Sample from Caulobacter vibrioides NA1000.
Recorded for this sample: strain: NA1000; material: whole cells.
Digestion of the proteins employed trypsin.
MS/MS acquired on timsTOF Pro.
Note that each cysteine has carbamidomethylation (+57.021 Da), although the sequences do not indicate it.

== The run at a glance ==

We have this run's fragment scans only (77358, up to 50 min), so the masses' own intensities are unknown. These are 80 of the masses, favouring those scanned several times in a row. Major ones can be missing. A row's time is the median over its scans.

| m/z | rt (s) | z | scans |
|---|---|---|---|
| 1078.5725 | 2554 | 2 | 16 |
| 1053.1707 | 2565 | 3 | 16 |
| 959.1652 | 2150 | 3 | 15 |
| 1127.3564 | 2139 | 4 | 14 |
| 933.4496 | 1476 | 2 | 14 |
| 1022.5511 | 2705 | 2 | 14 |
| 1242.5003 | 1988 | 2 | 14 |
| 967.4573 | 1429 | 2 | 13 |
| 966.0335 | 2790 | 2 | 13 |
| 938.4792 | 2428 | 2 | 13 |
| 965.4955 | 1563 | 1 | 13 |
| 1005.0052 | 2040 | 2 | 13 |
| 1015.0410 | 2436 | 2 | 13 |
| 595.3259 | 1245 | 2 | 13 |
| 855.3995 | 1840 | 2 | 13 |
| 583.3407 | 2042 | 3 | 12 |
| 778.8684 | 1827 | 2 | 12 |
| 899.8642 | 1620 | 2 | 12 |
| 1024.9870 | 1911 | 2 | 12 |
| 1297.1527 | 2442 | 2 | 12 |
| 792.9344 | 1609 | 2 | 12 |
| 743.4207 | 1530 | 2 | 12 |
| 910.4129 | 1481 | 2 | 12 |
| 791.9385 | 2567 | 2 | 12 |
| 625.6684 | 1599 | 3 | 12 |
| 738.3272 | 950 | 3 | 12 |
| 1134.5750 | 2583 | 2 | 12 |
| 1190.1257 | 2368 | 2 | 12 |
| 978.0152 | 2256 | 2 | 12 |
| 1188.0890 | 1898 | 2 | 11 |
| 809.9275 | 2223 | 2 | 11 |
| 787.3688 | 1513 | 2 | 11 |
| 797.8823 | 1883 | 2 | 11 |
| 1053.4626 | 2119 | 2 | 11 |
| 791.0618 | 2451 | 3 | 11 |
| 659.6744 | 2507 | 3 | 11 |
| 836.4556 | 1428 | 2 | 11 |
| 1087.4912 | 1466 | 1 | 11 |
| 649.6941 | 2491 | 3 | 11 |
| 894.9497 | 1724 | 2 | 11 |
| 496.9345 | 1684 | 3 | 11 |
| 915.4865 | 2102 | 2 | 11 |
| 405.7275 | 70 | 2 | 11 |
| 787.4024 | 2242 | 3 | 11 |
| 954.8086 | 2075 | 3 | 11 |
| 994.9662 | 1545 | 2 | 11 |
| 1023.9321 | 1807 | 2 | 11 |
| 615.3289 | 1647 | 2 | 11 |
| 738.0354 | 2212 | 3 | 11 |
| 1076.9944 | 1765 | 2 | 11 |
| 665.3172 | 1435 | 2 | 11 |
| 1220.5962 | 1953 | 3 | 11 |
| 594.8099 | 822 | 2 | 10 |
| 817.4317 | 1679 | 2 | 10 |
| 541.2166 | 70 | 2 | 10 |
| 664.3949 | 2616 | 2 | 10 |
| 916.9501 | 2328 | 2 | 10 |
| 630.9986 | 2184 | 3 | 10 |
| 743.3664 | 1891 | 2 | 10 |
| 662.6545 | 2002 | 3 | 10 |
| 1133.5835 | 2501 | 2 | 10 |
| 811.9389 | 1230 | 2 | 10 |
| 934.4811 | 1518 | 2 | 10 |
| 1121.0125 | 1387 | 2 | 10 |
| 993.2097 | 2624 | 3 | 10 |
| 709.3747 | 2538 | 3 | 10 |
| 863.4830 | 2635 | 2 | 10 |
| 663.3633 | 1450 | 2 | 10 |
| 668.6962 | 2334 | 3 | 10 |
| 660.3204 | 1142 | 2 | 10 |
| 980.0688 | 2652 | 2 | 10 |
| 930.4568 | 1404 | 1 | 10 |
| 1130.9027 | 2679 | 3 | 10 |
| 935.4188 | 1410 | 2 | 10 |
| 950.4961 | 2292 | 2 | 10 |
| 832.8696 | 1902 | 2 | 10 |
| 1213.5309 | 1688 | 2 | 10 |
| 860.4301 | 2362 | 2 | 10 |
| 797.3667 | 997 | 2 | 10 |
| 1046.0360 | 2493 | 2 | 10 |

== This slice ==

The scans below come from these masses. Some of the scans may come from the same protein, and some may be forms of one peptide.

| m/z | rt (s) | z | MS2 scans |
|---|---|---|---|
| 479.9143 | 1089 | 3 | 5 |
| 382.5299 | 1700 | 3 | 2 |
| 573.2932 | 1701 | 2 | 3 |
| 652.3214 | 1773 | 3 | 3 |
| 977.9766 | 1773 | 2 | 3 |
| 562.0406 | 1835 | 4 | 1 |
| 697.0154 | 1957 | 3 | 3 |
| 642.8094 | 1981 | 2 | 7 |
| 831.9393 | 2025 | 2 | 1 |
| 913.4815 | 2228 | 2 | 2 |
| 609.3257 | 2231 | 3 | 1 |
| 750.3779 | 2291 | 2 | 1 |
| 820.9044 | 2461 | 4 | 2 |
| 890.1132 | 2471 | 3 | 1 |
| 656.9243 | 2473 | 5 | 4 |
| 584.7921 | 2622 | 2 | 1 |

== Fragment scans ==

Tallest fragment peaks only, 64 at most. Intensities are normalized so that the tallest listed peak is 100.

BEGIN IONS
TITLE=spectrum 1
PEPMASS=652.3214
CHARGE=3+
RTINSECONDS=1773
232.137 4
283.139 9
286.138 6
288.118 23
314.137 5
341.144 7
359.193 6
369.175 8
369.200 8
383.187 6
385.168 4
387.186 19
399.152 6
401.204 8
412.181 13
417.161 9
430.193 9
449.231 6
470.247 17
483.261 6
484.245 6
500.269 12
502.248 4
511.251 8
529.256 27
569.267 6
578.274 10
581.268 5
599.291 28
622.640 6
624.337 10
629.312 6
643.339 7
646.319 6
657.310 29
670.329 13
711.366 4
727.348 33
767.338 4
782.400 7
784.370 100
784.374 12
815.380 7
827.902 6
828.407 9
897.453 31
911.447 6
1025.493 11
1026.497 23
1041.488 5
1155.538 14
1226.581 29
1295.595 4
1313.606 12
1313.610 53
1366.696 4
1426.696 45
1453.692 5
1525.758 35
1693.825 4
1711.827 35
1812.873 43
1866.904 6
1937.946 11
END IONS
Possible identities: {"AATGEVISAEELGGAETHGR": "99%"}
From: Methylcrotonyl-CoA carboxylase carboxyl transferase subunit (CCNA_02252, A0A0H3CBL1)
Marked peaks: y2 at 232.137 | y3 at 369.200 | y4 at 470.247 | y5 at 599.291 | y6 at 670.329 | y7 at 727.348 | y8 at 784.370 | y9 at 897.453 | y9^2 at 449.231 | y10 at 1026.497 | y11 at 1155.538 | y11^2 at 578.274 | y12 at 1226.581 | y13 at 1313.610 | y13^2 at 657.310 | y14 at 1426.696 | y15 at 1525.758 | y16^2 at 827.902 | y17 at 1711.827 | y18 at 1812.873 | b5 at 430.193 | b6 at 529.256 | y8-17 at 767.338 | y11-18^2 at 569.267 | y13-18 at 1295.595 | y17-18 at 1693.825 | b4-18 at 283.139 | b5-18 at 412.181 | b6-18 at 511.251 | b7-18 at 624.337 | b8-18 at 711.366 | b9-18 at 782.400 | b10-18 at 911.447 | p-18^3 at 646.319 | int GEV at 286.138 | int TGE at 288.118 | int TGEV at 387.186 | int ISAE at 401.204 | int SAEE at 417.161 | y16^2 iso1 at 828.407

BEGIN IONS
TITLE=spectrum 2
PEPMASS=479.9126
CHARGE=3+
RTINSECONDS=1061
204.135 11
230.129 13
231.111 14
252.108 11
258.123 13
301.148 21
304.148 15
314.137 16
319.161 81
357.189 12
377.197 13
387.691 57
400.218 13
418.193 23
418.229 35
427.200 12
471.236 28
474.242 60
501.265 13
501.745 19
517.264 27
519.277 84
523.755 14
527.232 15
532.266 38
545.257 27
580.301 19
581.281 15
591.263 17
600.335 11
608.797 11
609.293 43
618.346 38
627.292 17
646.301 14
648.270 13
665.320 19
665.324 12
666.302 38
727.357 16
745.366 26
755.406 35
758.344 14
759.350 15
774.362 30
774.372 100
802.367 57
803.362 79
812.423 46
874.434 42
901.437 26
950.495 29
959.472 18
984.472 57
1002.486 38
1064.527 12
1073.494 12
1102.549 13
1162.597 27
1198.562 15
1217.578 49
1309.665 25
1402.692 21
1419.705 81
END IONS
Possible identities: {"LNSVIDASSDAFAK": "45%"}
From: Methylcrotonyl-CoA carboxylase carboxyl transferase subunit (CCNA_02252, A0A0H3CBL1), if the peptide is right
Marked peaks: b10 at 1002.486 | b11 at 1073.494 | b10-18 at 984.472 | p-17^3 at 474.242

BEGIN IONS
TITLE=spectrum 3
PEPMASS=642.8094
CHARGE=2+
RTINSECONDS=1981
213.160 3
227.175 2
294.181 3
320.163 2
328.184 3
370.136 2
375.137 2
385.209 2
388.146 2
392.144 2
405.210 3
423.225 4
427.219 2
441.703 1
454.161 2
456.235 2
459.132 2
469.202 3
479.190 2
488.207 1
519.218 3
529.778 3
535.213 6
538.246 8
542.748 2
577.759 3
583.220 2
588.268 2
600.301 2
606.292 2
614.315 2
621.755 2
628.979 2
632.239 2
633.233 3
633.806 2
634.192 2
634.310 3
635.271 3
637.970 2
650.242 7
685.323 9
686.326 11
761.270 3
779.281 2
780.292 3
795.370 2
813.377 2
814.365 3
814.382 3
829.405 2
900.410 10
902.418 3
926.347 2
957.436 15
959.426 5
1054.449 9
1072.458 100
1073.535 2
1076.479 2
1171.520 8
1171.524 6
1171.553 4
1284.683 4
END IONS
Possible identities: {"IVDGSQFDEFK": "99%"}
From: Methylcrotonyl-CoA carboxylase carboxyl transferase subunit (CCNA_02252, A0A0H3CBL1)
Marked peaks: y2 at 294.181 | y3 at 423.225 | y4 at 538.246 | y5 at 685.323 | y6 at 813.377 | y7 at 900.410 | y8 at 957.436 | y9 at 1072.458 | y10 at 1171.524 | b2 at 213.160 | b3 at 328.184 | b4 at 385.209 | b6 at 600.301 | y3-18 at 405.210 | y6-18 at 795.370 | y7-18^2 at 441.703 | y9-18 at 1054.449 | y10-17^2 at 577.759 | p-18^2 at 633.806 | int DGSQ at 388.146 | int FDE at 392.144

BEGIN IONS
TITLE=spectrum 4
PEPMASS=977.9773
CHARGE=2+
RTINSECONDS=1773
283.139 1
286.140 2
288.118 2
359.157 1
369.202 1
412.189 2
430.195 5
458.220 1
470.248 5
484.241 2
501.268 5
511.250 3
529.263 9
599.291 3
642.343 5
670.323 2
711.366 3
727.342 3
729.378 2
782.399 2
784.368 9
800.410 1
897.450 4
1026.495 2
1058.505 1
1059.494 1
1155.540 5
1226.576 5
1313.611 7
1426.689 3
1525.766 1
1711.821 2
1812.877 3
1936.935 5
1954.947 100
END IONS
Same neutral mass as scan 1, in a different charge state and at about the same time. Recurring here: scan 1's y10, y11, y12, y13, y14, y15, y17 and y18.
Possible identities: {"AATGEVISAEELGGAETHGR": "99%"}
From: Methylcrotonyl-CoA carboxylase carboxyl transferase subunit (CCNA_02252, A0A0H3CBL1)
Marked peaks: y3 at 369.202 | y4 at 470.248 | y5 at 599.291 | y6 at 670.323 | y7 at 727.342 | y8 at 784.368 | y9 at 897.450 | y10 at 1026.495 | y11 at 1155.540 | y12 at 1226.576 | y13 at 1313.611 | y14 at 1426.689 | y15 at 1525.766 | y17 at 1711.821 | y18 at 1812.877 | b5 at 430.195 | b6 at 529.263 | b7 at 642.343 | b8 at 729.378 | b9 at 800.410 | b11 at 1058.505 | b4-18 at 283.139 | b5-18 at 412.189 | b6-18 at 511.250 | b8-18 at 711.366 | b9-18 at 782.399 | a6 at 501.268 | p at 1954.947 | int GEV at 286.140 | int TGE at 288.118 | int ATGE at 359.157

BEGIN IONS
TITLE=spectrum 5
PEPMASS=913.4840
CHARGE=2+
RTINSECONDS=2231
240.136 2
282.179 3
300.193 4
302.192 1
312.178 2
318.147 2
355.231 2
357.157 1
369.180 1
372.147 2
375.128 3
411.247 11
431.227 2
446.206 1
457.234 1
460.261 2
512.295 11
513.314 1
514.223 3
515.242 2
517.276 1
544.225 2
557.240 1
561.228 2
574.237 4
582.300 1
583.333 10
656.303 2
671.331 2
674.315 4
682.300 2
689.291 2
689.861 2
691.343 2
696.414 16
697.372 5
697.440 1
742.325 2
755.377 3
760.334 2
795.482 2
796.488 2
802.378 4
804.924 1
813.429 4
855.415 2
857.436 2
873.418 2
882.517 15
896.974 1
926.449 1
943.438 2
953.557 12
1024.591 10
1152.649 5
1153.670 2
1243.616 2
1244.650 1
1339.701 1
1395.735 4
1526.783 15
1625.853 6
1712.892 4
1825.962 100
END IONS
Possible identities: {"ISVMGGEQAASVLATVHR": "99%"}
From: Methylcrotonyl-CoA carboxylase carboxyl transferase subunit (CCNA_02252, A0A0H3CBL1)
Marked peaks: y2 at 312.178 | y3 at 411.247 | y4 at 512.295 | y5 at 583.333 | y6 at 696.414 | y7 at 795.482 | y8 at 882.517 | y9 at 953.557 | y10 at 1024.591 | y11 at 1152.649 | y14 at 1395.735 | y15 at 1526.783 | y16 at 1625.853 | y16^2 at 813.429 | y17 at 1712.892 | b3 at 300.193 | b4 at 431.227 | b7 at 674.315 | b8 at 802.378 | b9 at 873.418 | b13 at 1243.616 | y14-17^2 at 689.861 | y15-17^2 at 755.377 | y16-17^2 at 804.924 | b3-18 at 282.179 | b7-18 at 656.303 | b9-18 at 855.415 | b10-18 at 926.449 | p at 1825.962 | int SVM at 318.147 | y7 iso1 at 796.488

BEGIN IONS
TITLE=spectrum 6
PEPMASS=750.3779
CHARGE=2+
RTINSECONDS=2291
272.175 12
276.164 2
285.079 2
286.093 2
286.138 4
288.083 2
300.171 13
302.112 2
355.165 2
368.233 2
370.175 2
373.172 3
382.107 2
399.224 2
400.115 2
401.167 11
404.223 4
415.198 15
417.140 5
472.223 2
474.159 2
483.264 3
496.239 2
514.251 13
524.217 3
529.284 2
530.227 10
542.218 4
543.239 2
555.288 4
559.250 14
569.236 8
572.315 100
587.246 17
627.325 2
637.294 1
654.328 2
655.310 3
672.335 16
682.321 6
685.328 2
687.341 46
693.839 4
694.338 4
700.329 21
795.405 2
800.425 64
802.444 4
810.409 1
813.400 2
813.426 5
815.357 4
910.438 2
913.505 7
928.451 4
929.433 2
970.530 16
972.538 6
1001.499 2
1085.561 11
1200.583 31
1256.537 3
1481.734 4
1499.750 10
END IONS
Possible identities: {"LWDDGIIDPAQTR": "99%"}
From: Methylcrotonyl-CoA carboxylase carboxyl transferase subunit (CCNA_02252, A0A0H3CBL1)
Marked peaks: y2 at 276.164 | y3 at 404.223 | y5 at 572.315 | y6 at 687.341 | y7 at 800.425 | y8 at 913.505 | y9 at 970.530 | y10 at 1085.561 | y11 at 1200.583 | y12^2 at 693.839 | b2 at 300.171 | b3 at 415.198 | b4 at 530.227 | b5 at 587.246 | b6 at 700.329 | b7 at 813.426 | b8 at 928.451 | y5-17 at 555.288 | y12-17^2 at 685.328 | b5-18 at 569.236 | b6-18 at 682.321 | b7-18 at 795.405 | b8-18 at 910.438 | a2 at 272.175 | a5 at 559.250 | a6 at 672.335 | p at 1499.750 | int DGI at 286.138 | int DDG at 288.083 | int WD at 302.112 | int DGII at 399.224 | int DDGI at 401.167 | int WDD at 417.140 | int WDDG at 474.159 | y12^2 iso1 at 694.338

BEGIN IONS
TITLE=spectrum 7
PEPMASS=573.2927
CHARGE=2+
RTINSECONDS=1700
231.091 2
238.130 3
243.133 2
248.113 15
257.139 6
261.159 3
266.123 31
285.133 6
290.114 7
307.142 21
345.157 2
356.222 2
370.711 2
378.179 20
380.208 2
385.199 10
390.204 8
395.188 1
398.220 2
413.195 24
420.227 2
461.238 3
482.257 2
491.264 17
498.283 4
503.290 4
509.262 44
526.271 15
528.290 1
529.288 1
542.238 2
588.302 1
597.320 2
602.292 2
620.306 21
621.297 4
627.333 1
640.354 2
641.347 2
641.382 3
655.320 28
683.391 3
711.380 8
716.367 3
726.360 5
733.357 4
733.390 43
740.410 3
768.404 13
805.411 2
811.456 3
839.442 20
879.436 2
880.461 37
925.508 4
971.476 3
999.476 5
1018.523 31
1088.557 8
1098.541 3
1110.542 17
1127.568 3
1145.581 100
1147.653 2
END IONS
Possible identities: {"GAHFIELACK": "99%"}
From: Methylcrotonyl-CoA carboxylase carboxyl transferase subunit (CCNA_02252, A0A0H3CBL1)
Marked peaks: y2 at 307.142 | y3 at 378.179 | y4 at 491.264 | y5 at 620.306 | y6 at 733.390 | y7 at 880.461 | y8^2 at 509.262 | y9 at 1088.557 | b3 at 266.123 | b4 at 413.195 | b5 at 526.271 | b6 at 655.320 | b7 at 768.404 | b8 at 839.442 | b8^2 at 420.227 | b9 at 999.476 | y2-17 at 290.114 | y5-18 at 602.292 | y6-17 at 716.367 | b3-18 at 248.113 | b4-18 at 395.188 | a3 at 238.130 | a4 at 385.199 | a5 at 498.283 | a7 at 740.410 | a9 at 971.476 | p at 1145.581 | int IE at 243.133 | int HF-28 at 257.139 | int FI at 261.159 | int HF at 285.133 | int LAC at 345.157 | int FIE at 390.204 | int HFI at 398.220

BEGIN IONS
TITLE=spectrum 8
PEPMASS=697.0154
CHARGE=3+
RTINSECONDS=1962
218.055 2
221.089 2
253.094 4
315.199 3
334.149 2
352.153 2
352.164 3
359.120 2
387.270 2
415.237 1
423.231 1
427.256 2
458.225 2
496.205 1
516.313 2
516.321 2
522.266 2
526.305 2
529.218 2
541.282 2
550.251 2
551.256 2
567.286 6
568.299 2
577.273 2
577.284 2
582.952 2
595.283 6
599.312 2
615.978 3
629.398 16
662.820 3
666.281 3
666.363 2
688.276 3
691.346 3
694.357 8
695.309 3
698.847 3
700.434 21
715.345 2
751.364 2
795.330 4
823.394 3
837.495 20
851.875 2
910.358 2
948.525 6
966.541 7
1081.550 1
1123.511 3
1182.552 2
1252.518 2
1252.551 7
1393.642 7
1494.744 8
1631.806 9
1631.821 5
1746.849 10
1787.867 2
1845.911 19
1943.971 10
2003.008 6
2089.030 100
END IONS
Possible identities: {"SGVVDHVAENDEHALEIVR": "99%"}
From: Methylcrotonyl-CoA carboxylase carboxyl transferase subunit (CCNA_02252, A0A0H3CBL1)
Marked peaks: y3 at 387.270 | y4 at 516.313 | y5 at 629.398 | y5^2 at 315.199 | y6 at 700.434 | y7 at 837.495 | y8 at 966.541 | y9 at 1081.550 | y9^2 at 541.282 | y11^2 at 662.820 | y13 at 1494.744 | y14 at 1631.821 | y15 at 1746.849 | y16 at 1845.911 | y16^3 at 615.978 | b5 at 458.225 | b6 at 595.283 | b7 at 694.357 | b11 at 1123.511 | b12 at 1252.551 | b13^2 at 695.309 | b16^2 at 851.875 | y8-18 at 948.525 | b6-18 at 577.273 | a6 at 567.286 | p-17^3 at 691.346 | p at 2089.030 | int DH at 253.094 | int VDH at 352.164 | int END at 359.120 | int ALEI at 427.256

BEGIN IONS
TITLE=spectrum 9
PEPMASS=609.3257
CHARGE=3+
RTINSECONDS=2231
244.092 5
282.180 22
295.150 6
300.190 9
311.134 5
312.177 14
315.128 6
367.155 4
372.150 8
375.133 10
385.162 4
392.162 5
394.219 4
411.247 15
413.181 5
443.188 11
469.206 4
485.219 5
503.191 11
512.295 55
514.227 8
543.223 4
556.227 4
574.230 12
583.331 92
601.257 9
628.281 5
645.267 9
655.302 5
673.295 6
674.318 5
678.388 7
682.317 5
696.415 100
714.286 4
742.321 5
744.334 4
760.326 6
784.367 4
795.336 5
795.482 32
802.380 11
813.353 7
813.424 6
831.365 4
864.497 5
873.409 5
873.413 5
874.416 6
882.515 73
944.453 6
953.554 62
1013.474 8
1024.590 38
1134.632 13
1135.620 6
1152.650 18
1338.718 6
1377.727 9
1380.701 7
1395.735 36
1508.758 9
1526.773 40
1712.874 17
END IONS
Same neutral mass as scan 5, at another charge and at about the same time. The peaks in common include scan 5's y8, y9, y10, y11, y14, y15, y16^2 and y17.
Possible identities: {"ISVMGGEQAASVLATVHR": "99%"}
From: Methylcrotonyl-CoA carboxylase carboxyl transferase subunit (CCNA_02252, A0A0H3CBL1)
Marked peaks: y2 at 312.177 | y3 at 411.247 | y4 at 512.295 | y5 at 583.331 | y6 at 696.415 | y7 at 795.482 | y8 at 882.515 | y9 at 953.554 | y10 at 1024.590 | y11 at 1152.650 | y13 at 1338.718 | y14 at 1395.735 | y15 at 1526.773 | y16^2 at 813.424 | y17 at 1712.874 | b3 at 300.190 | b7 at 674.318 | b8 at 802.380 | b9 at 873.413 | b10 at 944.453 | y2-17 at 295.150 | y3-17 at 394.219 | y8-18 at 864.497 | y11-18 at 1134.632 | y11-17 at 1135.620 | y14-18 at 1377.727 | y15-18 at 1508.758 | b3-18 at 282.180 | b8-18 at 784.367 | b11-18 at 1013.474 | int GGE at 244.092 | int GEQ at 315.128 | int GGEQ at 372.150 | int MGGE at 375.133 | b9 iso1 at 874.416

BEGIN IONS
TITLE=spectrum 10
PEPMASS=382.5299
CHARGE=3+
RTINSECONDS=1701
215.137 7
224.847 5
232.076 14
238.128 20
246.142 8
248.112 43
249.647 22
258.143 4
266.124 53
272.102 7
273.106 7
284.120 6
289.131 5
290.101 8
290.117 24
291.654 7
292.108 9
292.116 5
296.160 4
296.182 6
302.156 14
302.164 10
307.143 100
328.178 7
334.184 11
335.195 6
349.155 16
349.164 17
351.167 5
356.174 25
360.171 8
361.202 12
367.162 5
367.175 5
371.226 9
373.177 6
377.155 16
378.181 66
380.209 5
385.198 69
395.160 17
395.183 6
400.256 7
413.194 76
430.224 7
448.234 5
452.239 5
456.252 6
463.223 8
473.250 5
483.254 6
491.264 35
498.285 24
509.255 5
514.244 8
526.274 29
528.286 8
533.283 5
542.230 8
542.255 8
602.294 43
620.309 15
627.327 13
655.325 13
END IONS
Same neutral mass as scan 7, in a different charge state and at about the same time. The peaks in common include that scan's b4, b5, b6, y2, y3, y4, y5 and y8^2.
Possible identities: {"GAHFIELACK": "99%"}
From: Methylcrotonyl-CoA carboxylase carboxyl transferase subunit (CCNA_02252, A0A0H3CBL1)
Marked peaks: y2 at 307.143 | y3 at 378.181 | y4 at 491.264 | y5 at 620.309 | y8^2 at 509.255 | b3 at 266.124 | b4 at 413.194 | b5 at 526.274 | b6 at 655.325 | y2-18 at 289.131 | y2-17 at 290.117 | y3-18 at 360.171 | y5-18 at 602.294 | b3-18 at 248.112 | b4-18 at 395.183 | a3 at 238.128 | a4 at 385.198 | a5 at 498.285 | a6 at 627.327 | int AC at 232.076

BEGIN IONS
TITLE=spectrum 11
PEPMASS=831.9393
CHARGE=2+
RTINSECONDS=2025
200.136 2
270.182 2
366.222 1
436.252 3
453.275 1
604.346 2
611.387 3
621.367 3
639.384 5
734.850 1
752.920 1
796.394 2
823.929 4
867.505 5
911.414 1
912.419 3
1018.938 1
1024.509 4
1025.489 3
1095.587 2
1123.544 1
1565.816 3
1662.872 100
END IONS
Possible identities: {"PKLNSVIDASSDAFAK": "90%"}
From: Methylcrotonyl-CoA carboxylase carboxyl transferase subunit (CCNA_02252, A0A0H3CBL1)
Marked peaks: y4 at 436.252 | y8 at 796.394 | y9 at 911.414 | y10 at 1024.509 | y11 at 1123.544 | y15 at 1565.816 | b4 at 453.275 | b6 at 639.384 | b8 at 867.505 | b6-18 at 621.367 | b11-17 at 1095.587 | a6 at 611.387 | p at 1662.872

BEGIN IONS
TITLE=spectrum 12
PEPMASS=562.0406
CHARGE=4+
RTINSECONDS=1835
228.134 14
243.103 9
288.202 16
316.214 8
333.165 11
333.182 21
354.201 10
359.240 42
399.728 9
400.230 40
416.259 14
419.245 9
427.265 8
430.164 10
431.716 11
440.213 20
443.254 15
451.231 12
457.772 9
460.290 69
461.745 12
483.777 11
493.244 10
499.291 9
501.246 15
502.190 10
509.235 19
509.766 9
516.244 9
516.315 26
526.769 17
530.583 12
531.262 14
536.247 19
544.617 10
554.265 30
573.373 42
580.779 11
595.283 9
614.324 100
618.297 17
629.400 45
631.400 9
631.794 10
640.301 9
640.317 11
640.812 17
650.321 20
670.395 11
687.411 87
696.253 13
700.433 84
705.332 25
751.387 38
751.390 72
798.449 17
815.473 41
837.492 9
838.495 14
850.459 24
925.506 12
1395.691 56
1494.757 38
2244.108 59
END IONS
Against scan 8, this peptide measures about 156.11 Da heavier. The peaks in common include that scan's y4, y5, y6, y7 and y13. Moved by the same mass: that scan's b5 to 614.324 (b6 here), b6 to 751.387 (b7 here), b7 to 850.459 (b8 here).
Possible identities: {"RSGVVDHVAENDEHALEIVR": "99%"}
From: Methylcrotonyl-CoA carboxylase carboxyl transferase subunit (CCNA_02252, A0A0H3CBL1)
Marked peaks: y4 at 516.315 | y5 at 629.400 | y6 at 700.433 | y7 at 837.492 | y7^2 at 419.245 | y8^2 at 483.777 | y12 at 1395.691 | y13 at 1494.757 | y14^3 at 544.617 | b4 at 400.230 | b5 at 499.291 | b6 at 614.324 | b7 at 751.387 | b8 at 850.459 | b12^2 at 640.301 | b12-17^2 at 631.794 | int VVDH at 451.231

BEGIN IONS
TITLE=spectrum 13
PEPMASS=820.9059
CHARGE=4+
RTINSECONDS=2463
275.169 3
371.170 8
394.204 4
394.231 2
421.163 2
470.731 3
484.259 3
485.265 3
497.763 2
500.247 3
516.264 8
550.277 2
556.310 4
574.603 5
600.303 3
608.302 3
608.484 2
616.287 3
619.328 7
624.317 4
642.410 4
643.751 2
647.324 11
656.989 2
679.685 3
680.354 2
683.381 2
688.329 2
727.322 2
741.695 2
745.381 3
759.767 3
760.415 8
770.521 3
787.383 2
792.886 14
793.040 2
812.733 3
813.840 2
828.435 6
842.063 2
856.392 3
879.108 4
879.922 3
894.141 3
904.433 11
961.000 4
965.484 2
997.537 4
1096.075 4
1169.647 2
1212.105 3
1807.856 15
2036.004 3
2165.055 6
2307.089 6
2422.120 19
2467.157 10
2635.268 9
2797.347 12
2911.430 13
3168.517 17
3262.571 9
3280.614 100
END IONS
Possible identities: {"LPCLYLVDSGGANLPHQAEVFPDRDHFGR": "90%"}
From: Methylcrotonyl-CoA carboxylase carboxyl transferase subunit (CCNA_02252, A0A0H3CBL1)
Marked peaks: y4 at 516.264 | y6 at 787.383 | y6^2 at 394.204 | y8^2 at 500.247 | y15 at 1807.856 | y15^2 at 904.433 | y21 at 2307.089 | y22 at 2422.120 | y25 at 2797.347 | b3 at 371.170 | b4 at 484.259 | b5 at 647.324 | b6 at 760.415 | b19 at 2036.004 | a5 at 619.328

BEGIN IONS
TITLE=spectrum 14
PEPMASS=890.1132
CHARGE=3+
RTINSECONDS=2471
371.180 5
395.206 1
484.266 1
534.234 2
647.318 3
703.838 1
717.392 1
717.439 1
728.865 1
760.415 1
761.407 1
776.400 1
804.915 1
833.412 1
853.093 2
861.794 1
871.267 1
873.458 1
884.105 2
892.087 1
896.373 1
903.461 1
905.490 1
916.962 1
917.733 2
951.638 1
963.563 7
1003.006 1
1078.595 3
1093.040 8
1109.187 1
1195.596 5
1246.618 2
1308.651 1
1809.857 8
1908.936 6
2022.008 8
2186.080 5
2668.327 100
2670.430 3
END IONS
Against scan 13, the neutral mass is about 612.28 Da lighter. Recurring here: that scan's b3, b4, b5 and b6. Moved by the same mass: that scan's y15 to 1195.596 (y10 here), y22 to 1809.857 (y17 here).
Possible identities: {"LPCLYLVDSGGANLPHQAEVFPDR": "90%"}
From: Methylcrotonyl-CoA carboxylase carboxyl transferase subunit (CCNA_02252, A0A0H3CBL1)
Marked peaks: y7 at 833.412 | y10 at 1195.596 | y11 at 1308.651 | y17 at 1809.857 | y18 at 1908.936 | y19 at 2022.008 | y20^2 at 1093.040 | b3 at 371.180 | b4 at 484.266 | b5 at 647.318 | b6 at 760.415 | b12 at 1246.618 | y19-17^2 at 1003.006 | p-18^3 at 884.105 | p at 2668.327

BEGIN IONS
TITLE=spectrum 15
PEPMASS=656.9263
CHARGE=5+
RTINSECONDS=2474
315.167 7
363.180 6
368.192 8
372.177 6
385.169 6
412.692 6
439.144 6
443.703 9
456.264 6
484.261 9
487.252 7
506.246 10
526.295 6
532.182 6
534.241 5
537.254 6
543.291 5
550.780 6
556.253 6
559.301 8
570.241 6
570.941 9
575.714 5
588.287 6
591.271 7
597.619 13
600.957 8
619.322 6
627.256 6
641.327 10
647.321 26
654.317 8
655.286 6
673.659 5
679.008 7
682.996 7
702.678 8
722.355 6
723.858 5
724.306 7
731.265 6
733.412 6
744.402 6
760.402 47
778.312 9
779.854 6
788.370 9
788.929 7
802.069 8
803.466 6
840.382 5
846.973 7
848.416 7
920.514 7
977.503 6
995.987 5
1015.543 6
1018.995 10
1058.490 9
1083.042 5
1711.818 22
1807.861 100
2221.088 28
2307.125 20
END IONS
Same neutral mass as scan 13, in a different charge state and at about the same time. The peaks in common include scan 13's b4, b5, b6, y15 and y21.
Possible identities: {"LPCLYLVDSGGANLPHQAEVFPDRDHFGR": "90%"}
From: Methylcrotonyl-CoA carboxylase carboxyl transferase subunit (CCNA_02252, A0A0H3CBL1)
Marked peaks: y14^3 at 570.941 | y15 at 1807.861 | y17^3 at 679.008 | y18^3 at 702.678 | y21 at 2307.125 | b4 at 484.261 | b5 at 647.321 | b6 at 760.402 | a4 at 456.264 | a5 at 619.322 | int PHQ at 363.180 | int PCLY at 534.241

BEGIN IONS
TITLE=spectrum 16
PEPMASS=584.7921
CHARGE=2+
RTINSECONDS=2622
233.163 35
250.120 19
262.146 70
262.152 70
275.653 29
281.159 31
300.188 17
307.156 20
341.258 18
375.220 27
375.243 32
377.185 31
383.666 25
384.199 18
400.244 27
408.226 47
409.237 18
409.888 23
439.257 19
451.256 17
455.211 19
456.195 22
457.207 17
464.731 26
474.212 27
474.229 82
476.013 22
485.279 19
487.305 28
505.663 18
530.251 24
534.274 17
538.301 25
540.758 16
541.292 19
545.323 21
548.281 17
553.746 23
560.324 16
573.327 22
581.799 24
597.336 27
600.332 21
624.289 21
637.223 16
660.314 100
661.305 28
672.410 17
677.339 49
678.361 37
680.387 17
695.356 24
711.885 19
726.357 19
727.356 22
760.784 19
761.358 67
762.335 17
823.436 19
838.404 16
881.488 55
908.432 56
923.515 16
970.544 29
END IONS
Possible identities: {"FLFTWPN[Deamidated]SR": "99%"}
From: Methylcrotonyl-CoA carboxylase carboxyl transferase subunit (CCNA_02252, A0A0H3CBL1)
Marked peaks: y2 at 262.152 | y3 at 377.185 | y4 at 474.229 | y5 at 660.314 | y6 at 761.358 | y7 at 908.432 | b3 at 408.226 | b5 at 695.356 | y4-17 at 457.207 | b5-18 at 677.339 | a2 at 233.163

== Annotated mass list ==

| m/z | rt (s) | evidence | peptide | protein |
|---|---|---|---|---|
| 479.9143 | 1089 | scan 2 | LNSVIDASSDAFAK (only a guess) | Methylcrotonyl-CoA carboxylase carboxyl transferase subunit (A0A0H3CBL1), if the peptide is right |
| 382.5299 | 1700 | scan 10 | GAHFIELACK | Methylcrotonyl-CoA carboxylase carboxyl transferase subunit (A0A0H3CBL1) |
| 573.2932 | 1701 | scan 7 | GAHFIELACK | Methylcrotonyl-CoA carboxylase carboxyl transferase subunit (A0A0H3CBL1) |
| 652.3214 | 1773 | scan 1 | AATGEVISAEELGGAETHGR | Methylcrotonyl-CoA carboxylase carboxyl transferase subunit (A0A0H3CBL1) |
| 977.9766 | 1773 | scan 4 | AATGEVISAEELGGAETHGR | Methylcrotonyl-CoA carboxylase carboxyl transferase subunit (A0A0H3CBL1) |
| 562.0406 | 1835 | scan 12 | RSGVVDHVAENDEHALEIVR | Methylcrotonyl-CoA carboxylase carboxyl transferase subunit (A0A0H3CBL1) |
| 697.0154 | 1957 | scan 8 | SGVVDHVAENDEHALEIVR | Methylcrotonyl-CoA carboxylase carboxyl transferase subunit (A0A0H3CBL1) |
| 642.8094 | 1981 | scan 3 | IVDGSQFDEFK | Methylcrotonyl-CoA carboxylase carboxyl transferase subunit (A0A0H3CBL1) |
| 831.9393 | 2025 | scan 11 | PKLNSVIDASSDAFAK | Methylcrotonyl-CoA carboxylase carboxyl transferase subunit (A0A0H3CBL1) |
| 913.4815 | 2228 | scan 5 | ISVMGGEQAASVLATVHR | Methylcrotonyl-CoA carboxylase carboxyl transferase subunit (A0A0H3CBL1) |
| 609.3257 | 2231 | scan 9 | ISVMGGEQAASVLATVHR | Methylcrotonyl-CoA carboxylase carboxyl transferase subunit (A0A0H3CBL1) |
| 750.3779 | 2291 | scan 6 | LWDDGIIDPAQTR | Methylcrotonyl-CoA carboxylase carboxyl transferase subunit (A0A0H3CBL1) |
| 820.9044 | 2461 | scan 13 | LPCLYLVDSGGANLPHQAEVFPDRDHFGR | Methylcrotonyl-CoA carboxylase carboxyl transferase subunit (A0A0H3CBL1) |
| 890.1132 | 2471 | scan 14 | LPCLYLVDSGGANLPHQAEVFPDR | Methylcrotonyl-CoA carboxylase carboxyl transferase subunit (A0A0H3CBL1) |
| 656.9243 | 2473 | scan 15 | LPCLYLVDSGGANLPHQAEVFPDRDHFGR | Methylcrotonyl-CoA carboxylase carboxyl transferase subunit (A0A0H3CBL1) |
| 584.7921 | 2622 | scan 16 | FLFTWPN[Deamidated]SR | Methylcrotonyl-CoA carboxylase carboxyl transferase subunit (A0A0H3CBL1) |

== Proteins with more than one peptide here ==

- Scans 1, 3, 4, 5, 6, 7, 8, 9, 10, 11, 12, 13, 14, 15 and 16: 11 peptides of Methylcrotonyl-CoA carboxylase carboxyl transferase subunit (CCNA_02252, A0A0H3CBL1). These scans cover residues 2-17, 137-165, 221-260, 310-320, 356-365, 433-459 and 493-505 of its 530 residues. Scan 2 may belong here too.